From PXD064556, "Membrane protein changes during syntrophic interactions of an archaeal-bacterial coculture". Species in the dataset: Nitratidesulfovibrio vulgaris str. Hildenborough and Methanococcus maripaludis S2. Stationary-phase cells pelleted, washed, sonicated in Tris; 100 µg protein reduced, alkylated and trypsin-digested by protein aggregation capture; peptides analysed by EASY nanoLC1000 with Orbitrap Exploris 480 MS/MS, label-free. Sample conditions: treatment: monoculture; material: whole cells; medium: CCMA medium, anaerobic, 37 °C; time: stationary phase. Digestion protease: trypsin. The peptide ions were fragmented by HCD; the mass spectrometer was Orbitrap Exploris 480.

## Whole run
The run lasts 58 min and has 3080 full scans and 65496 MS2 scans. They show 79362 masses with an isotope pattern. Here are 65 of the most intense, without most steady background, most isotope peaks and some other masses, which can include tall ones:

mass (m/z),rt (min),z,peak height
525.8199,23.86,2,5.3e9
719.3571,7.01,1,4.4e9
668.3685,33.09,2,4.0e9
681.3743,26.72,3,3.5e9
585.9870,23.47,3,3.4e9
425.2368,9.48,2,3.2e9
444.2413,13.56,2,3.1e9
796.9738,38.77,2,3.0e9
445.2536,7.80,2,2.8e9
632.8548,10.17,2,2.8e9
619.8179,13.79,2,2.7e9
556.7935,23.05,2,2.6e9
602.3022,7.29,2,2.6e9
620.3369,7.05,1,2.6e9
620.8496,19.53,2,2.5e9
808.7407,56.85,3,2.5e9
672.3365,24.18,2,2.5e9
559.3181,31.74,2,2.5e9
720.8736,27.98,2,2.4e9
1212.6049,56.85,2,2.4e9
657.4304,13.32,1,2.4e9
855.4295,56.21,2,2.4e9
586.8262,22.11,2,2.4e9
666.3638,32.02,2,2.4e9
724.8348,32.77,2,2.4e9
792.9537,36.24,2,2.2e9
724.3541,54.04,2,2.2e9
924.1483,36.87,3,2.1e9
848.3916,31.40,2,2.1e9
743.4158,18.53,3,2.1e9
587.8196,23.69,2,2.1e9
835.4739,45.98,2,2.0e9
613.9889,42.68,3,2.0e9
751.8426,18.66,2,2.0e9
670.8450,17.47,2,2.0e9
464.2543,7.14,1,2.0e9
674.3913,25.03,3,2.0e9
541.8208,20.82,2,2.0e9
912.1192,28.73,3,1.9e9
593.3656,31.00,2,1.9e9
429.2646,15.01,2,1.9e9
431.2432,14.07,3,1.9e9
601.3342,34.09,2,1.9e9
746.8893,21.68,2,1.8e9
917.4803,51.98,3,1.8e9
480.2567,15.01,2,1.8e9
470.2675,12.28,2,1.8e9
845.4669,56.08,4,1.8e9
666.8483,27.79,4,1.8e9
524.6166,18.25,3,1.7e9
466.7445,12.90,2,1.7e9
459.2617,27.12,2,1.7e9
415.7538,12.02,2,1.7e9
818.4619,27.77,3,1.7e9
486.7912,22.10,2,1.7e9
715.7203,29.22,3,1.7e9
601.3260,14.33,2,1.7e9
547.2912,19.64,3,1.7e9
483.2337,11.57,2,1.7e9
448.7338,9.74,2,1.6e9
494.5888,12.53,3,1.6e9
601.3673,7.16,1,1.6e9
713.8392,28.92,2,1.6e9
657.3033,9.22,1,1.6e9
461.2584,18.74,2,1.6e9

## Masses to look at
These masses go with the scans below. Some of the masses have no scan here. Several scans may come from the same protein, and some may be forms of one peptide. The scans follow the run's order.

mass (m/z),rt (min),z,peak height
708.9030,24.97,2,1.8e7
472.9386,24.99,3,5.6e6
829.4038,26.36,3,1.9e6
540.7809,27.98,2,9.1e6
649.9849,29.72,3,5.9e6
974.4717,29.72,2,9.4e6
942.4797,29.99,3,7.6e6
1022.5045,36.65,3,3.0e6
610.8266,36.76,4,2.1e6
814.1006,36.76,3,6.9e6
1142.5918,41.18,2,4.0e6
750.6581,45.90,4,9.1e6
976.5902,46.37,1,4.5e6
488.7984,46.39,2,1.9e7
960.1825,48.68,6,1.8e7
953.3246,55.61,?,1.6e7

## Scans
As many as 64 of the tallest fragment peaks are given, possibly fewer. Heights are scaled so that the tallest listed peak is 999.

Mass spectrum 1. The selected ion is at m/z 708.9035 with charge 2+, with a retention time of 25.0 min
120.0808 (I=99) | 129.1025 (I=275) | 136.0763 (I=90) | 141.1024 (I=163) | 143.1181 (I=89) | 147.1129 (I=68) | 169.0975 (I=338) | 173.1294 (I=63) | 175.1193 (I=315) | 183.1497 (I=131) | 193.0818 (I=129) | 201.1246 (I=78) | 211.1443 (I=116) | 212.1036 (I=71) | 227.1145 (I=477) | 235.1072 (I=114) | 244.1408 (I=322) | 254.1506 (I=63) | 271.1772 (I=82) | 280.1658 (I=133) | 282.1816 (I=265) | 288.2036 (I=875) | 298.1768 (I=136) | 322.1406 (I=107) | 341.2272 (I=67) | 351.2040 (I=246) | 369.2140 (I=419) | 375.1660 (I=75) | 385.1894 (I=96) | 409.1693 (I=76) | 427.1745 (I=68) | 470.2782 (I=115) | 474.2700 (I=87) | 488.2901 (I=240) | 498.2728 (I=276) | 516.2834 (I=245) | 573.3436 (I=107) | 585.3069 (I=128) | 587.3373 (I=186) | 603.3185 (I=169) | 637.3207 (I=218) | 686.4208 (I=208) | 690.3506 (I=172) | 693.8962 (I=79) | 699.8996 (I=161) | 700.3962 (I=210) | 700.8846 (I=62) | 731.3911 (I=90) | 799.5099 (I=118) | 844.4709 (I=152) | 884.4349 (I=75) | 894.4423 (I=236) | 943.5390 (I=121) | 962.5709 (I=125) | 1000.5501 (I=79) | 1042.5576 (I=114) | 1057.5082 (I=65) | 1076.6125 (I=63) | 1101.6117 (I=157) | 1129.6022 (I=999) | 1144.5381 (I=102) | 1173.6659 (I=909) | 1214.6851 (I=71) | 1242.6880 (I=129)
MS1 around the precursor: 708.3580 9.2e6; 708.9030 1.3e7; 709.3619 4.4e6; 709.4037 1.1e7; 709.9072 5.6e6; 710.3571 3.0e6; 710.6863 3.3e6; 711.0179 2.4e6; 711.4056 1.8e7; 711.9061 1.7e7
Assignment: SRPNYIIVGEIR (firm, 99%)
From: Flagella accessory protein I (flaI, Q6LWN4)
Ions assigned:
mz,ion
136.0763,imm(Y)
175.1193,y1
212.1036,internal-PN
227.1145,b2-17
244.1408,b2
271.1772,y2-17
288.2036,y2
375.1660,internal-PNY
474.2700,y4
587.3373,y10(2+)
686.4208,y6
699.8996,precursor-18(2+)
700.3962,precursor-17(2+)
731.3911,b6
799.5099,y7
844.4709,b7
943.5390,b8
962.5709,y8
1076.6125,y9
1101.6117,a10
1129.6022,b10
1173.6659,y10
1214.6851,a11
1242.6880,b11

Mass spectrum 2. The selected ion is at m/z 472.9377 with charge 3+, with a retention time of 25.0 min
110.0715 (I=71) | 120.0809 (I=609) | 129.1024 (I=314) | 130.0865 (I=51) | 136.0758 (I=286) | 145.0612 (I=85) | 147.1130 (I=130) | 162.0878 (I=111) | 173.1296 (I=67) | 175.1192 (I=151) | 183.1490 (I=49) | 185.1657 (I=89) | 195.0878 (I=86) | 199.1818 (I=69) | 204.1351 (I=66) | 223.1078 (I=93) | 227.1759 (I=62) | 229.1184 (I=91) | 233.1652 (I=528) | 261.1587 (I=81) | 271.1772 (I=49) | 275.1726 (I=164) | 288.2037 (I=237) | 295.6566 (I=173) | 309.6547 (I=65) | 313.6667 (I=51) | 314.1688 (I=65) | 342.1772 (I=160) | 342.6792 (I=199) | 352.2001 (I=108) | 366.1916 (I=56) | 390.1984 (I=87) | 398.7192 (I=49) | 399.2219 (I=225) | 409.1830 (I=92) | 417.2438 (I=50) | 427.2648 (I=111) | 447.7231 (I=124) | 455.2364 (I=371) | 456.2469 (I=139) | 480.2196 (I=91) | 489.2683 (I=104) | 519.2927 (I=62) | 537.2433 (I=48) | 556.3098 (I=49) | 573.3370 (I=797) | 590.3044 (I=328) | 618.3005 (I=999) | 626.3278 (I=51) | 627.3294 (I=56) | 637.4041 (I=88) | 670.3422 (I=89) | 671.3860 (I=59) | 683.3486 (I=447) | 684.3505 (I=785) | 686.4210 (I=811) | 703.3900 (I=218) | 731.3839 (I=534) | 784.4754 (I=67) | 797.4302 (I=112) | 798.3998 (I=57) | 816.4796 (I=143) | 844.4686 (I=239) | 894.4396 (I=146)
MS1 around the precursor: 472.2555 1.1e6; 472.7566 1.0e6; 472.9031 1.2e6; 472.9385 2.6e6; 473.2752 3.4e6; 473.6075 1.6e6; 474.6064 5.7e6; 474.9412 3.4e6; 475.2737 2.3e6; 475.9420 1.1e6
The same neutral mass as scan 1, at another charge and at about the same time. Shared peaks include scan 1's b6, b7, y1, y2 and y6.
Assignment: SRPNYIIVGEIR (firm, 99%)
From: Flagella accessory protein I (flaI, Q6LWN4)
Ions assigned:
mz,ion
136.0758,imm(Y)
175.1192,y1
271.1772,y2-17
288.2037,y2
309.6547,b5(2+)
366.1916,b6(2+)
399.2219,internal-IVGE
417.2438,y3
455.2364,b4
556.3098,y5-17
573.3370,y5
590.3044,a5
618.3005,b5
686.4210,y6
703.3900,a6
731.3839,b6
816.4796,a7
844.4686,b7

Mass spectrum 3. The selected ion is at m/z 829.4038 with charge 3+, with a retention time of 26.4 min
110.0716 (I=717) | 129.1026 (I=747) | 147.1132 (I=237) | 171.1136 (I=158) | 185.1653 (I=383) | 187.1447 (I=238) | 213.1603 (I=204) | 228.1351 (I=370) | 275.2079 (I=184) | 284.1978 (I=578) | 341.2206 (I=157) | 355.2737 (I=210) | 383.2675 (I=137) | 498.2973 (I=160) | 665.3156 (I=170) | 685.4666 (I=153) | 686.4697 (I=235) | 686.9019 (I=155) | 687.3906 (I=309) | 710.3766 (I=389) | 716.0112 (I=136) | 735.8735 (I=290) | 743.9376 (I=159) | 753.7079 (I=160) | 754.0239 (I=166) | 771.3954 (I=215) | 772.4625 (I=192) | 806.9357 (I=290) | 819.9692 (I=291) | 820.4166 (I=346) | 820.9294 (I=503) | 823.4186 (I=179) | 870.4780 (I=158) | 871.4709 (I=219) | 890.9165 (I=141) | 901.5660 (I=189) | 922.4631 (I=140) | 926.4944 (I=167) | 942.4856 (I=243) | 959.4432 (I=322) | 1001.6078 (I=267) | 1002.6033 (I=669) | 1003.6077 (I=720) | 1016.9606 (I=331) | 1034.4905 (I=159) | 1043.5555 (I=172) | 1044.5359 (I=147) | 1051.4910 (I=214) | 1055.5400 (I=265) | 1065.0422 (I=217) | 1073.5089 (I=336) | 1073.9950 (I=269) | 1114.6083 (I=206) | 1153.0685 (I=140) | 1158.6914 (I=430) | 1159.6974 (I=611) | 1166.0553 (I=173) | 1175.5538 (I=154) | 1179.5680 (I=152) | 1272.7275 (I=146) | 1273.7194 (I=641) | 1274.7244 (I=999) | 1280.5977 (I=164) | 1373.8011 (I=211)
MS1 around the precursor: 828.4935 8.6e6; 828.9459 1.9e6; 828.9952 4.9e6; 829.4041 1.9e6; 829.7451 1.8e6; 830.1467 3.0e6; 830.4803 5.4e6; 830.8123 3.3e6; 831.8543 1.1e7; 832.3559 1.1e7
Assignment: GAVILDHNDASLTQEEKMDIMR (good, 90%)
From: LUD domain-containing protein (MMP0425, Q6M046)
Ions assigned:
mz,ion
110.0716,imm(H)
228.1351,b3
284.1978,internal-AVI
341.2206,b4
665.3156,y5
820.4166,b8
890.9165,y15(2+)
922.4631,y7
959.4432,y16(2+)
1016.9606,y17(2+)
1034.4905,b19(2+)
1051.4910,y8
1073.5089,y18(2+)
1179.5680,y9
1280.5977,y10

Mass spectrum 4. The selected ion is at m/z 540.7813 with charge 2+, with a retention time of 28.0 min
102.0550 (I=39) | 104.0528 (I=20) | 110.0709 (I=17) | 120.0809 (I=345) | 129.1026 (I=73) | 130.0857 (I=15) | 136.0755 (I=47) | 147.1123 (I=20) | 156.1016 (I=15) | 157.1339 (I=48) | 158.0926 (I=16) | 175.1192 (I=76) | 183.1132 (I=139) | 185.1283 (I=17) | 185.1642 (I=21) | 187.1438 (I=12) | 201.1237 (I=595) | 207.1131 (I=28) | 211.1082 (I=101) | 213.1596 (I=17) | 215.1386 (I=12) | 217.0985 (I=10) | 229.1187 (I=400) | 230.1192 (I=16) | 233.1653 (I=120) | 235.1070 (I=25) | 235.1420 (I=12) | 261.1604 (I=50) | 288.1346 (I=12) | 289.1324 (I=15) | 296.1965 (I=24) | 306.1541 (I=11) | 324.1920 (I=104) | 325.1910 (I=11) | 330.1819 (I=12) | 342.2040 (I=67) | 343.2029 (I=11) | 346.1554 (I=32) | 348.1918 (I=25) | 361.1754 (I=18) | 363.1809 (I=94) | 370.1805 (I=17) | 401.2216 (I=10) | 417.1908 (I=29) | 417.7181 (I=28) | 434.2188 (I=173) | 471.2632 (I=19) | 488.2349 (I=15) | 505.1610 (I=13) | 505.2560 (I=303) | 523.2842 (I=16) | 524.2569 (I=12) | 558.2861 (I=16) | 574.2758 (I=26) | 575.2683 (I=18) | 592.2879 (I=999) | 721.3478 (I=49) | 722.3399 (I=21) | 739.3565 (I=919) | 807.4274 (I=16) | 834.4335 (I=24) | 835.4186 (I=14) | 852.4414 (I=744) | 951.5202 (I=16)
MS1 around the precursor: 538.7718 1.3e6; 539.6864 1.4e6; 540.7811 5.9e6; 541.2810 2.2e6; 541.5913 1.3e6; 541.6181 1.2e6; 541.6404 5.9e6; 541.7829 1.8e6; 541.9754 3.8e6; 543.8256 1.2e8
Assignment: no confident match

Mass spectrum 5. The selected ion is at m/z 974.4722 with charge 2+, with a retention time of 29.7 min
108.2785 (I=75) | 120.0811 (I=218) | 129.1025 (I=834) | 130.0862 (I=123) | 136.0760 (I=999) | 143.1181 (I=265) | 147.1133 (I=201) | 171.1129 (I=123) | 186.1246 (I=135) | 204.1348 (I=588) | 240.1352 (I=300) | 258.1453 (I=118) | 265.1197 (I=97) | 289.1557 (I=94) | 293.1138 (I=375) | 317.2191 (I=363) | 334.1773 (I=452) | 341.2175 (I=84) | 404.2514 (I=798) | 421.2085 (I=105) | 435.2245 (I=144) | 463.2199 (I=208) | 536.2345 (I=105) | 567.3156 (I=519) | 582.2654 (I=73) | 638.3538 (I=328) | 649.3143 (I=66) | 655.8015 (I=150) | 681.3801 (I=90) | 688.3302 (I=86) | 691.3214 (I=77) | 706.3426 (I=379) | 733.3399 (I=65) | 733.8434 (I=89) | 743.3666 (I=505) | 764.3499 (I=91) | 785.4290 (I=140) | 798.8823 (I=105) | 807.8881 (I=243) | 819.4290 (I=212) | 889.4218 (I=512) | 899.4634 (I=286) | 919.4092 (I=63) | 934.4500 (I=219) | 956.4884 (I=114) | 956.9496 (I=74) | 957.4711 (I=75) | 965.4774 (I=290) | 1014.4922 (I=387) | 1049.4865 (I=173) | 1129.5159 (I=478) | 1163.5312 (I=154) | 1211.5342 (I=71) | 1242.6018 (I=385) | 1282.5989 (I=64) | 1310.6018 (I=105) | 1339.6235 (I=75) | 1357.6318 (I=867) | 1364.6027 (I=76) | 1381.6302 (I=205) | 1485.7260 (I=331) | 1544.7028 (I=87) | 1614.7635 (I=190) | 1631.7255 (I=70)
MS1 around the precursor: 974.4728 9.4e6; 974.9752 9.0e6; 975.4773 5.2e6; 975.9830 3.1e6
Assignment: GIYEKDLDDNFAYSLGK (firm, 99%)
From: Phosphoglucomutase/phosphomannomutase (manB, Q6LXH9)
Ions assigned:
mz,ion
120.0811,imm(F)
129.1025,y1-18
130.0862,y1-17
136.0760,imm(Y)
143.1181,a2
147.1133,y1
171.1129,b2
186.1246,y2-18
204.1348,y2
240.1352,internal-EK-18
258.1453,internal-EK
265.1197,internal-YE-28
293.1138,internal-YE
317.2191,y3
334.1773,b3
404.2514,y4
421.2085,internal-YEK
435.2245,a4
463.2199,b4
536.2345,internal-YEKD
567.3156,y5
582.2654,b10(2+)
638.3538,y6
655.8015,b11(2+)
688.3302,b6-18
691.3214,b12(2+)
706.3426,b6
743.3666,y13(2+)
785.4290,y7
798.8823,y14-18(2+)
807.8881,y14(2+)
819.4290,b7
889.4218,y15(2+)
899.4634,y8
934.4500,b8
1014.4922,y9
1049.4865,b9
1129.5159,y10
1163.5312,b10
1242.6018,y11
1282.5989,a11
1310.6018,b11
1339.6235,y12-18
1357.6318,y12
1364.6027,b12-17
1381.6302,b12
1485.7260,y13
1544.7028,b13
1614.7635,y14
1631.7255,b14

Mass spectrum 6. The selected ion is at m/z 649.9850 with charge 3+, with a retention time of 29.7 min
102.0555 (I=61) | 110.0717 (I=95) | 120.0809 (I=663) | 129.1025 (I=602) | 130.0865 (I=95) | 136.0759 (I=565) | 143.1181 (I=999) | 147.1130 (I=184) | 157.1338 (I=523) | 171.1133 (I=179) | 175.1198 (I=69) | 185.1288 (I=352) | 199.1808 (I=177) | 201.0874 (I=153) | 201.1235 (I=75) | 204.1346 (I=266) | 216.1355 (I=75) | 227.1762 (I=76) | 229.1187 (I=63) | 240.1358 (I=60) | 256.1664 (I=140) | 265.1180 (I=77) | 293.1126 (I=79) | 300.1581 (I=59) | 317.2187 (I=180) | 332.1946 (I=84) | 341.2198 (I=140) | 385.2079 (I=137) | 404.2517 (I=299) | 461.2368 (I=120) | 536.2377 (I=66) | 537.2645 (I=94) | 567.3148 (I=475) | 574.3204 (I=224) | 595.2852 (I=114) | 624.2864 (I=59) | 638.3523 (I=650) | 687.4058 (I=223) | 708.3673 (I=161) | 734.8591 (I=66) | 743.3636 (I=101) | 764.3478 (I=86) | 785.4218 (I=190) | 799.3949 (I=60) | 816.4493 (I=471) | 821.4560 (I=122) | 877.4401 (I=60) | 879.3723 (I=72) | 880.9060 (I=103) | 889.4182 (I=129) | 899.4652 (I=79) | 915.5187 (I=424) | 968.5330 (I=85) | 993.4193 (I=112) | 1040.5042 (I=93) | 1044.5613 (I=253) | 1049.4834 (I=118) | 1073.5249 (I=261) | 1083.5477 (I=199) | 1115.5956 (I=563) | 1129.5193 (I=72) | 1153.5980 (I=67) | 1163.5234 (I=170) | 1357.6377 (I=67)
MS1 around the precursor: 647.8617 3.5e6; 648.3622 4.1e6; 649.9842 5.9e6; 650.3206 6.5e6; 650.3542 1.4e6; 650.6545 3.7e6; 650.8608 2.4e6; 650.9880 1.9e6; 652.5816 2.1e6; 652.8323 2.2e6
The same neutral mass as scan 5, at another charge and at about the same time. The peaks in common include that scan's y5, y6, y7, y8, y10, y12, y13(2+) and y15(2+).
Assignment: GIYEKDLDDNFAYSLGK (firm, 99%)
From: Phosphoglucomutase/phosphomannomutase (manB, Q6LXH9)
Ions assigned:
mz,ion
102.0555,imm(E)
120.0809,imm(F)
129.1025,y1-18
130.0865,y1-17
136.0759,imm(Y)
143.1181,a2
147.1130,y1
171.1133,b2
201.1235,internal-SL
204.1346,y2
229.1187,internal-DL
265.1180,internal-YE-28
293.1126,internal-YE
317.2187,y3
404.2517,y4
536.2377,internal-YEKD
567.3148,y5
638.3523,y6
734.8591,y13-17(2+)
743.3636,y13(2+)
785.4218,y7
880.9060,y15-17(2+)
889.4182,y15(2+)
899.4652,y8
1049.4834,b9
1129.5193,y10
1163.5234,b10
1357.6377,y12
Looks chimeric with: AIAEVEILENAK, charge 2, m/z 650.37; its peaks: b2 185.1288, b3 256.1664, y3 332.1946, b4 385.2079, y4 461.2368, y5 574.3204, y6 687.4058, y7 816.4493, y8 915.5187, b9 968.5330, y9 1044.5613, y10 1115.5956

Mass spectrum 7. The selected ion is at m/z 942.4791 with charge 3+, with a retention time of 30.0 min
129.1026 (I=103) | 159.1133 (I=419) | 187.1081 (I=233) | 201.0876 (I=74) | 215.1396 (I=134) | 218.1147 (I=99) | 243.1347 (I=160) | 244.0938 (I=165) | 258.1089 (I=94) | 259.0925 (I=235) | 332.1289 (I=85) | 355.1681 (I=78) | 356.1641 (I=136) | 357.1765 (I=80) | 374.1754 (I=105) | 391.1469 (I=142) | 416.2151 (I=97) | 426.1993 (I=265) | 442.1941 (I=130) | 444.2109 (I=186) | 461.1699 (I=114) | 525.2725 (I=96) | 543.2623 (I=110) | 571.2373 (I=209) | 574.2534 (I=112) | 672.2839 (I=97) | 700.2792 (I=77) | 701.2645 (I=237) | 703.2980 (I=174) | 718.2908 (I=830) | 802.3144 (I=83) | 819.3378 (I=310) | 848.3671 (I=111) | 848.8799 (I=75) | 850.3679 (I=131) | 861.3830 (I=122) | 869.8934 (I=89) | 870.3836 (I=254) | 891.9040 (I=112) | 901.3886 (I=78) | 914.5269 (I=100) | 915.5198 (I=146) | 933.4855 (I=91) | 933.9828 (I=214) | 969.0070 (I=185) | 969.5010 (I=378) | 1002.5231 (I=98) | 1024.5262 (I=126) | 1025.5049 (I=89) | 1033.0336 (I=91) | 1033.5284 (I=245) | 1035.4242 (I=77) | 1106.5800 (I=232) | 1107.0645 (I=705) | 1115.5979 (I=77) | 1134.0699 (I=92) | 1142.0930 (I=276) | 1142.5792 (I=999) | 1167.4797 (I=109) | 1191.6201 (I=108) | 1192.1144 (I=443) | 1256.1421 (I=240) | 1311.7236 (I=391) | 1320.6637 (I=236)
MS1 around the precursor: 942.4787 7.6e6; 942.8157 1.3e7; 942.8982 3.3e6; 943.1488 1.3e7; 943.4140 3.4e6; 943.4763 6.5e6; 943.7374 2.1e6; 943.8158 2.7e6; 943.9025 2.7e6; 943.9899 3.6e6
Assignment: SVEGAVAFQAMQTGHPVISTFHAANVR (good, 90%)
From: Flagella accessory protein I (flaI, Q6LWN4)
Ions assigned:
mz,ion
159.1133,a2
187.1081,b2
258.1089,internal-EGA
355.1681,b4-18
416.2151,a5
426.1993,b5-18
444.2109,b5
525.2725,b6-18
933.4855,y17(2+)
969.0070,y18(2+)
969.5010,y18(2+) M+1
1002.5231,y9
1024.5262,y19-17(2+)
1033.0336,y19(2+)
1106.5800,y20(2+)
1115.5979,y10
1142.0930,y21(2+)
1191.6201,y22(2+)
1311.7236,y12
Looks chimeric with: EIMAEEFSETPTENEE, charge 2, m/z 942.89; its peaks: b2 243.1347, b3 374.1754, y3 391.1469, b6 703.2980, y6 718.2908, b7 850.3679, y9 1035.4242

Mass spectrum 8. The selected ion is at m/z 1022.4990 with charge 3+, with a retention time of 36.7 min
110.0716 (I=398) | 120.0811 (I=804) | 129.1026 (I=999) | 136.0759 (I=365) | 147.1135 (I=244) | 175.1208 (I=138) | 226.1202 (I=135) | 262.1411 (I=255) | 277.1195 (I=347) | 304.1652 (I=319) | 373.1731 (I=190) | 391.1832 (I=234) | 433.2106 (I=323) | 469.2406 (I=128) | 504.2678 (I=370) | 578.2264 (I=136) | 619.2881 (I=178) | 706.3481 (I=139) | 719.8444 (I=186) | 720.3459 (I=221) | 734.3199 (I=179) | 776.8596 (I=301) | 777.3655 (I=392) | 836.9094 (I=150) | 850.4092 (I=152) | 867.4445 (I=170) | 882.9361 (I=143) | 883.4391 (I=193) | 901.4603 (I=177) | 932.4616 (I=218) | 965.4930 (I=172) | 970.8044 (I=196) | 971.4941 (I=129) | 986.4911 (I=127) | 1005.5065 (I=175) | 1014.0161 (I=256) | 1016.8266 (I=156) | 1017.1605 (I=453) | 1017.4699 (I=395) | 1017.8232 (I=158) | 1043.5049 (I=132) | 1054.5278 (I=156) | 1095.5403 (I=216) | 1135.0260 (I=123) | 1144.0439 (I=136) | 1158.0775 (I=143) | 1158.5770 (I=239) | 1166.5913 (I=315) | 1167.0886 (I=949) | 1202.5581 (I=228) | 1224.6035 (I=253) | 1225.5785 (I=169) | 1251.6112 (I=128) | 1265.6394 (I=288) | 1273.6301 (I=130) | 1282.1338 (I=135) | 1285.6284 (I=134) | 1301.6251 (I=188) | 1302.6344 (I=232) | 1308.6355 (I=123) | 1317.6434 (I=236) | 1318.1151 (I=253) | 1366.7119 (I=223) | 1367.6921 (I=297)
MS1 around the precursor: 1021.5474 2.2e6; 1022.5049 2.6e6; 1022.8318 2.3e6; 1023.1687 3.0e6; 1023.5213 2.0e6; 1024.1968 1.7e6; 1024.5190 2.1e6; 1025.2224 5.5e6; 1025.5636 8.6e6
Assignment: GVFEWDPQKDVHNFTGLNNSYILEDK (firm, 99%)
From: Flagella accessory protein I (flaI, Q6LWN4)
Ions assigned:
mz,ion
110.0716,imm(H)
120.0811,imm(F)
129.1026,a2
136.0759,imm(Y)
147.1135,y1
226.1202,internal-PQ
262.1411,y2
277.1195,internal-FE
304.1652,b3
373.1731,y3-18
391.1832,y3
433.2106,b4
469.2406,internal-DPQK
504.2678,y4
578.2264,internal-FEWD
619.2881,b5
719.8444,b12(2+)
720.3459,b12(2+) M+1
734.3199,b6
776.8596,b13(2+)
777.3655,b13(2+) M+1
850.4092,b14(2+)
867.4445,y7
882.9361,y15(2+)
883.4391,y15(2+) M+1
932.4616,y16(2+)
1016.8266,precursor-17(3+)
1017.1605,precursor-17(3+) M+1
1095.5403,y9
1135.0260,b20-17(2+)
1158.0775,y20-17(2+)
1158.5770,y20-17(2+) M+1
1166.5913,y20(2+)
1202.5581,b10
1265.6394,y11
1273.6301,a11
1301.6251,b11
1302.6344,b11 M+1
1308.6355,y22-17(2+)
1366.7119,y12

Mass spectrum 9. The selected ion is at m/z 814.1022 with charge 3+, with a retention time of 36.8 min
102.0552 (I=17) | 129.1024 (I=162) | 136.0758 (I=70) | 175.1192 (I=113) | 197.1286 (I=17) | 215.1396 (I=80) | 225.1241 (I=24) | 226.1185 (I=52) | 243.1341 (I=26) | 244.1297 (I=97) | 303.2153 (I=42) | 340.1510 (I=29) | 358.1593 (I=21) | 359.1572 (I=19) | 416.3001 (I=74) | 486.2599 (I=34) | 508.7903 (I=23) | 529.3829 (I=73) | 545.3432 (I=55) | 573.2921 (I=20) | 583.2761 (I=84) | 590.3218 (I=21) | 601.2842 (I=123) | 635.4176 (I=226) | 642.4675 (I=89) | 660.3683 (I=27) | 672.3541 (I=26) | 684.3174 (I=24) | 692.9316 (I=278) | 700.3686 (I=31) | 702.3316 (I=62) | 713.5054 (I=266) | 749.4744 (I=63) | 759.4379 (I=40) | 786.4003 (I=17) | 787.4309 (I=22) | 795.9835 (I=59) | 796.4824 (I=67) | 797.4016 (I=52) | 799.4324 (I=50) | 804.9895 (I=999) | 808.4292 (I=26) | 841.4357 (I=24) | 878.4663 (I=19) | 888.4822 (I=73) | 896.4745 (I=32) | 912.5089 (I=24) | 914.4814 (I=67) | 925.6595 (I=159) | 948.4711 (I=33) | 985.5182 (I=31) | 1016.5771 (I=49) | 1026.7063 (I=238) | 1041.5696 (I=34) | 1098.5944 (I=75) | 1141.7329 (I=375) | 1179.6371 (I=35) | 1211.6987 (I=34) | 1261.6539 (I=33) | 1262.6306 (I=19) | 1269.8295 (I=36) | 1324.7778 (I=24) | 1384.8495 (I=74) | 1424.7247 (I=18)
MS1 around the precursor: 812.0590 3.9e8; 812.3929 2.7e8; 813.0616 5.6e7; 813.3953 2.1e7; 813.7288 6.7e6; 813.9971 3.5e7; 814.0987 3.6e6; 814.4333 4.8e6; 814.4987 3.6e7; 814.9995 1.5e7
Assignment: RVVSVEEIEGYYKEVDGVITR (firm, 99%)
From: Flagella accessory protein I (flaI, Q6LWN4)
Ions assigned:
mz,ion
102.0552,imm(E)
136.0758,imm(Y)
175.1192,y1
508.7903,y9(2+)
545.3432,y5
590.3218,y10(2+)
660.3683,y6
700.3686,y12(2+)
759.4379,y7
799.4324,b7
808.4292,precursor-17(3+)
841.4357,b14(2+)
888.4822,y8
912.5089,b8
948.4711,b16(2+)
1016.5771,y9
1041.5696,b9
1098.5944,b10
1179.6371,y10
1261.6539,b11
1424.7247,b12

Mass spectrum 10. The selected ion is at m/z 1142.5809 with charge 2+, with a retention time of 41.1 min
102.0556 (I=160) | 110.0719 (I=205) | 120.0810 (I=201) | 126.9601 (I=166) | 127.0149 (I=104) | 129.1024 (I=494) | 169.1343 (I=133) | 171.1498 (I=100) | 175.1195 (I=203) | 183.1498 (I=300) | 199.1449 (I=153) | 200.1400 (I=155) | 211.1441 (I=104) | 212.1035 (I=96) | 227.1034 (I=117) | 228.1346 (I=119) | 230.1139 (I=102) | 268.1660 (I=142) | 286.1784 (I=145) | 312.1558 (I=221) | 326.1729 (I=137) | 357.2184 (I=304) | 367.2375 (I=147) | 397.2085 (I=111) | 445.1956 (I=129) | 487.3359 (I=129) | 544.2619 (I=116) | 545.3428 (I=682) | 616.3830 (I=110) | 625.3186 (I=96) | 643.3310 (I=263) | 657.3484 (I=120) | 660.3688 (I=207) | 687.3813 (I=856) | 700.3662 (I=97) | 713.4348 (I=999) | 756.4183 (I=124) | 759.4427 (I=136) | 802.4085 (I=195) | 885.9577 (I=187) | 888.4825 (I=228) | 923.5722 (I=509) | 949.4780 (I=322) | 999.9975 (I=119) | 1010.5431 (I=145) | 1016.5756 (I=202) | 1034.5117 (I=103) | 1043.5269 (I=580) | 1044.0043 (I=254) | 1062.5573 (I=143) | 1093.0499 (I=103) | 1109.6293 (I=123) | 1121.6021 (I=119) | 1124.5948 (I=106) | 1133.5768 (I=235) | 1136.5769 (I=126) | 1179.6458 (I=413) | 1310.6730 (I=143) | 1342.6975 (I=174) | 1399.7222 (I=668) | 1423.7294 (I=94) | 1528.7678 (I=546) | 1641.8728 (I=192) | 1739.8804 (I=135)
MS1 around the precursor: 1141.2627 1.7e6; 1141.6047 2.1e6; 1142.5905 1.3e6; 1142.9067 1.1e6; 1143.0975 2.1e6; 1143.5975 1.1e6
Against scan 9, the neutral mass is about 156.14 Da lighter. Recurring here: scan 9's y1, y5, y6, y7, y8, y9, y10 and y12(2+).
Assignment: VVSVEEIEGYYKEVDGVITR (good, 90%)
From: Flagella accessory protein I (flaI, Q6LWN4)
Ions assigned:
mz,ion
102.0556,imm(E)
171.1498,a2
175.1195,y1
199.1449,b2
268.1660,b3-18
286.1784,b3
367.2375,b4-18
445.1956,internal-SVEE
545.3428,y5
625.3186,b6-18
643.3310,b6
660.3688,y6
700.3662,y12(2+)
756.4183,b7
759.4427,y7
885.9577,y15(2+)
888.4825,y8
999.9975,y17(2+)
1016.5756,y9
1034.5117,y18-18(2+)
1043.5269,y18(2+)
1093.0499,y19(2+)
1133.5768,precursor-18(2+)
1179.6458,y10
1342.6975,y11
1399.7222,y12
1528.7678,y13
1641.8728,y14

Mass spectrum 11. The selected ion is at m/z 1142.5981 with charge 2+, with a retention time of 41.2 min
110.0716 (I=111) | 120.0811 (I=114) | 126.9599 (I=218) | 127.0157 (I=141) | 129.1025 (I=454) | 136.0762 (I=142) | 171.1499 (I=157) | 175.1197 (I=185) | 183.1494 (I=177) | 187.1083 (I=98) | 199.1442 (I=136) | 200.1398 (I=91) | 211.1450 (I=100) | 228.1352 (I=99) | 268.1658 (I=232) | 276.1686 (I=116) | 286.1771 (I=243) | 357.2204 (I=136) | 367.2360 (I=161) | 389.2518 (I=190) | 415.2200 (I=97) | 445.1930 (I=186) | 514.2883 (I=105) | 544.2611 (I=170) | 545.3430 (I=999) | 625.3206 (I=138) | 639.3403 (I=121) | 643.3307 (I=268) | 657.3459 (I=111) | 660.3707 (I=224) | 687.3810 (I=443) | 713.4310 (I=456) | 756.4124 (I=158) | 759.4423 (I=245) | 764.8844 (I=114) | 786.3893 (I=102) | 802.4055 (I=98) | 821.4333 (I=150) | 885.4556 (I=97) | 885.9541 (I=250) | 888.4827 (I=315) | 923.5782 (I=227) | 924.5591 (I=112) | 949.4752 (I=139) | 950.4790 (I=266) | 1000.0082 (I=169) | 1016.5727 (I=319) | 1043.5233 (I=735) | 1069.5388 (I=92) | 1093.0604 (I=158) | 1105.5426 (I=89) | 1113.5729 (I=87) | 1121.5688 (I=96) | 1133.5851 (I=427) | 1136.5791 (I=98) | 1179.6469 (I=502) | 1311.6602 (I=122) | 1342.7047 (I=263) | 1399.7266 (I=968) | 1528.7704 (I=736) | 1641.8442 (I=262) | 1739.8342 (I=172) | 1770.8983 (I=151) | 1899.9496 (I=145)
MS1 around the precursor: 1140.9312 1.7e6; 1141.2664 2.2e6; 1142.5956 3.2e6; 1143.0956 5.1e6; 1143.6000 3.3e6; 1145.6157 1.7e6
The same precursor as scan 10 and at about the same time. Shared peaks include scan 10's y11, y12, y13, y14, y15(2+), y17(2+), y18(2+) and y19(2+).
Assignment: VVSVEEIEGYYKEVDGVITR (firm, 99%)
From: Flagella accessory protein I (flaI, Q6LWN4)
Ions assigned:
mz,ion
136.0762,imm(Y)
171.1499,a2
175.1197,y1
187.1083,internal-VS
199.1442,b2
268.1658,b3-18
276.1686,y2
286.1771,b3
367.2360,b4-18
389.2518,y3
415.2200,internal-VSVE
445.1930,internal-SVEE
514.2883,b5
545.3430,y5
625.3206,b6-18
643.3307,b6
660.3707,y6
756.4124,b7
759.4423,y7
764.8844,y13(2+)
821.4333,y14(2+)
885.4556,b8
885.9541,y15(2+)
888.4827,y8
950.4790,y16(2+)
1000.0082,y17(2+)
1016.5727,y9
1043.5233,y18(2+)
1093.0604,y19(2+)
1105.5426,b10
1133.5851,precursor-18(2+)
1179.6469,y10
1342.7047,y11
1399.7266,y12
1528.7704,y13
1641.8442,y14
1739.8342,b15
1770.8983,y15
1899.9496,y16

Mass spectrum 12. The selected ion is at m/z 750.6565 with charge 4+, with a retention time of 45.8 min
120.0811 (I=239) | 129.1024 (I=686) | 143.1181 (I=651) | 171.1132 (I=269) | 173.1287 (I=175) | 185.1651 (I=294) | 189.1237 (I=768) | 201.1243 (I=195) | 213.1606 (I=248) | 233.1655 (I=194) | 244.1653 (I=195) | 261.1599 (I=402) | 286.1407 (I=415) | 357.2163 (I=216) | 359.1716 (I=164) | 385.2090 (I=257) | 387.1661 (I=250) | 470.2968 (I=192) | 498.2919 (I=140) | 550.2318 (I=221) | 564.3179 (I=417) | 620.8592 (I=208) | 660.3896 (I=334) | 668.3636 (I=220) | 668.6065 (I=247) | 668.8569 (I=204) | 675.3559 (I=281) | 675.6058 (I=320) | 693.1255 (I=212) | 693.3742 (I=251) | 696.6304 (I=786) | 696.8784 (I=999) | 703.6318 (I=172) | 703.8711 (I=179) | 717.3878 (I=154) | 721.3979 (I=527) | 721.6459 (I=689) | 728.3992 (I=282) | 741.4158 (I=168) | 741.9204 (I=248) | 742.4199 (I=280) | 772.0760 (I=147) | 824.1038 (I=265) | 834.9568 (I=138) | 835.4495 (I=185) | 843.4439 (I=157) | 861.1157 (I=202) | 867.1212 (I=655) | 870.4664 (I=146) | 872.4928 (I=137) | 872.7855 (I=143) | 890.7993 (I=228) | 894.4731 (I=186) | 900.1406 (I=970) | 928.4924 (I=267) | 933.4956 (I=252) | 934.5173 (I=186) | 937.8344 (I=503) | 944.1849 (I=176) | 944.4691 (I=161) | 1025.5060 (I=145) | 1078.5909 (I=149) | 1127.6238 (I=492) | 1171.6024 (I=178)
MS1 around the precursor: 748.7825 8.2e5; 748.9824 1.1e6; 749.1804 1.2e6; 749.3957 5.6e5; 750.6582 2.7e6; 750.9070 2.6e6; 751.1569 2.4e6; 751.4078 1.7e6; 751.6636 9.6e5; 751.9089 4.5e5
Assignment: not identified

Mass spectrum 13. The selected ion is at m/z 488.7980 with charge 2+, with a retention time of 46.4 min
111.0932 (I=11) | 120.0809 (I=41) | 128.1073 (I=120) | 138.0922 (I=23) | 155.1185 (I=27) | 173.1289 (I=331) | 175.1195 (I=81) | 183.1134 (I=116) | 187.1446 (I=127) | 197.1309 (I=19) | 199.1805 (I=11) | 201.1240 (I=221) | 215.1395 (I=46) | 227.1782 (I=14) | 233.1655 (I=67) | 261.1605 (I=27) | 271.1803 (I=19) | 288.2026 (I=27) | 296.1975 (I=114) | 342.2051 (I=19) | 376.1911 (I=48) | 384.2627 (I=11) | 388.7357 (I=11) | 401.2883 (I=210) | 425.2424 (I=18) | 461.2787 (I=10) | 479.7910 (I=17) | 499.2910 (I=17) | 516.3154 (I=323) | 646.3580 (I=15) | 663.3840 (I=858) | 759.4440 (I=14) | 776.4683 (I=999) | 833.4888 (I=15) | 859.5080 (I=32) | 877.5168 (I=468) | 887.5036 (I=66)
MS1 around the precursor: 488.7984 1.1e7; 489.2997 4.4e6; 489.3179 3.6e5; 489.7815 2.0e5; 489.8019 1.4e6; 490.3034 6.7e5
Assignment: VTLFDLLR (firm, 99%)
From: Flagella accessory protein I (flaI, Q6LWN4)
Ions assigned:
mz,ion
120.0809,imm(F)
173.1289,a2
175.1195,y1
183.1134,b2-18
187.1446,internal-TL-28
197.1309,internal-TL-18
199.1805,internal-LL-28
201.1240,b2
215.1395,internal-TL
227.1782,internal-LL
233.1655,internal-LF-28
261.1605,internal-LF
271.1803,y2-17
288.2026,y2
296.1975,b3-18
342.2051,internal-DLL
384.2627,y3-17
388.7357,y6(2+)
401.2883,y3
461.2787,b4
479.7910,precursor-18(2+)
499.2910,y4-17
516.3154,y4
646.3580,y5-17
663.3840,y5
759.4440,y6-17
776.4683,y6
859.5080,y7-18
877.5168,y7

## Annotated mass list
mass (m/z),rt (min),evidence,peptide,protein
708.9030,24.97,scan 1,SRPNYIIVGEIR,flaI
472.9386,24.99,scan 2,SRPNYIIVGEIR,flaI
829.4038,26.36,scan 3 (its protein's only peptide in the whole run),GAVILDHNDASLTQEEKMDIMR,LUD domain-containing protein (Q6M046) (rests on one peptide)
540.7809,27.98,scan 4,not assigned,-
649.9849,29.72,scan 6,GIYEKDLDDNFAYSLGK,manB
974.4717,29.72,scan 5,GIYEKDLDDNFAYSLGK,manB
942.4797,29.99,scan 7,SVEGAVAFQAMQTGHPVISTFHAANVR,flaI
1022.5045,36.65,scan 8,GVFEWDPQKDVHNFTGLNNSYILEDK,flaI
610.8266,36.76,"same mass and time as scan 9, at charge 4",RVVSVEEIEGYYKEVDGVITR,flaI
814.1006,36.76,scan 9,RVVSVEEIEGYYKEVDGVITR,flaI
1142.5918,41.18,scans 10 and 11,VVSVEEIEGYYKEVDGVITR,flaI
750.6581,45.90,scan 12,not assigned,-
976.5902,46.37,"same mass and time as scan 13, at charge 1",VTLFDLLR,flaI
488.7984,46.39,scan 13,VTLFDLLR,flaI
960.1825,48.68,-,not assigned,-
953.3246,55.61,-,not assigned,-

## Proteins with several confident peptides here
- Scans 1, 2, 7, 8, 9, 10, 11 and 13: 6 peptides of Flagella accessory protein I (flaI, Q6LWN4). These scans cover residues 354-361, 366-404 and 443-489 of its 546 residues.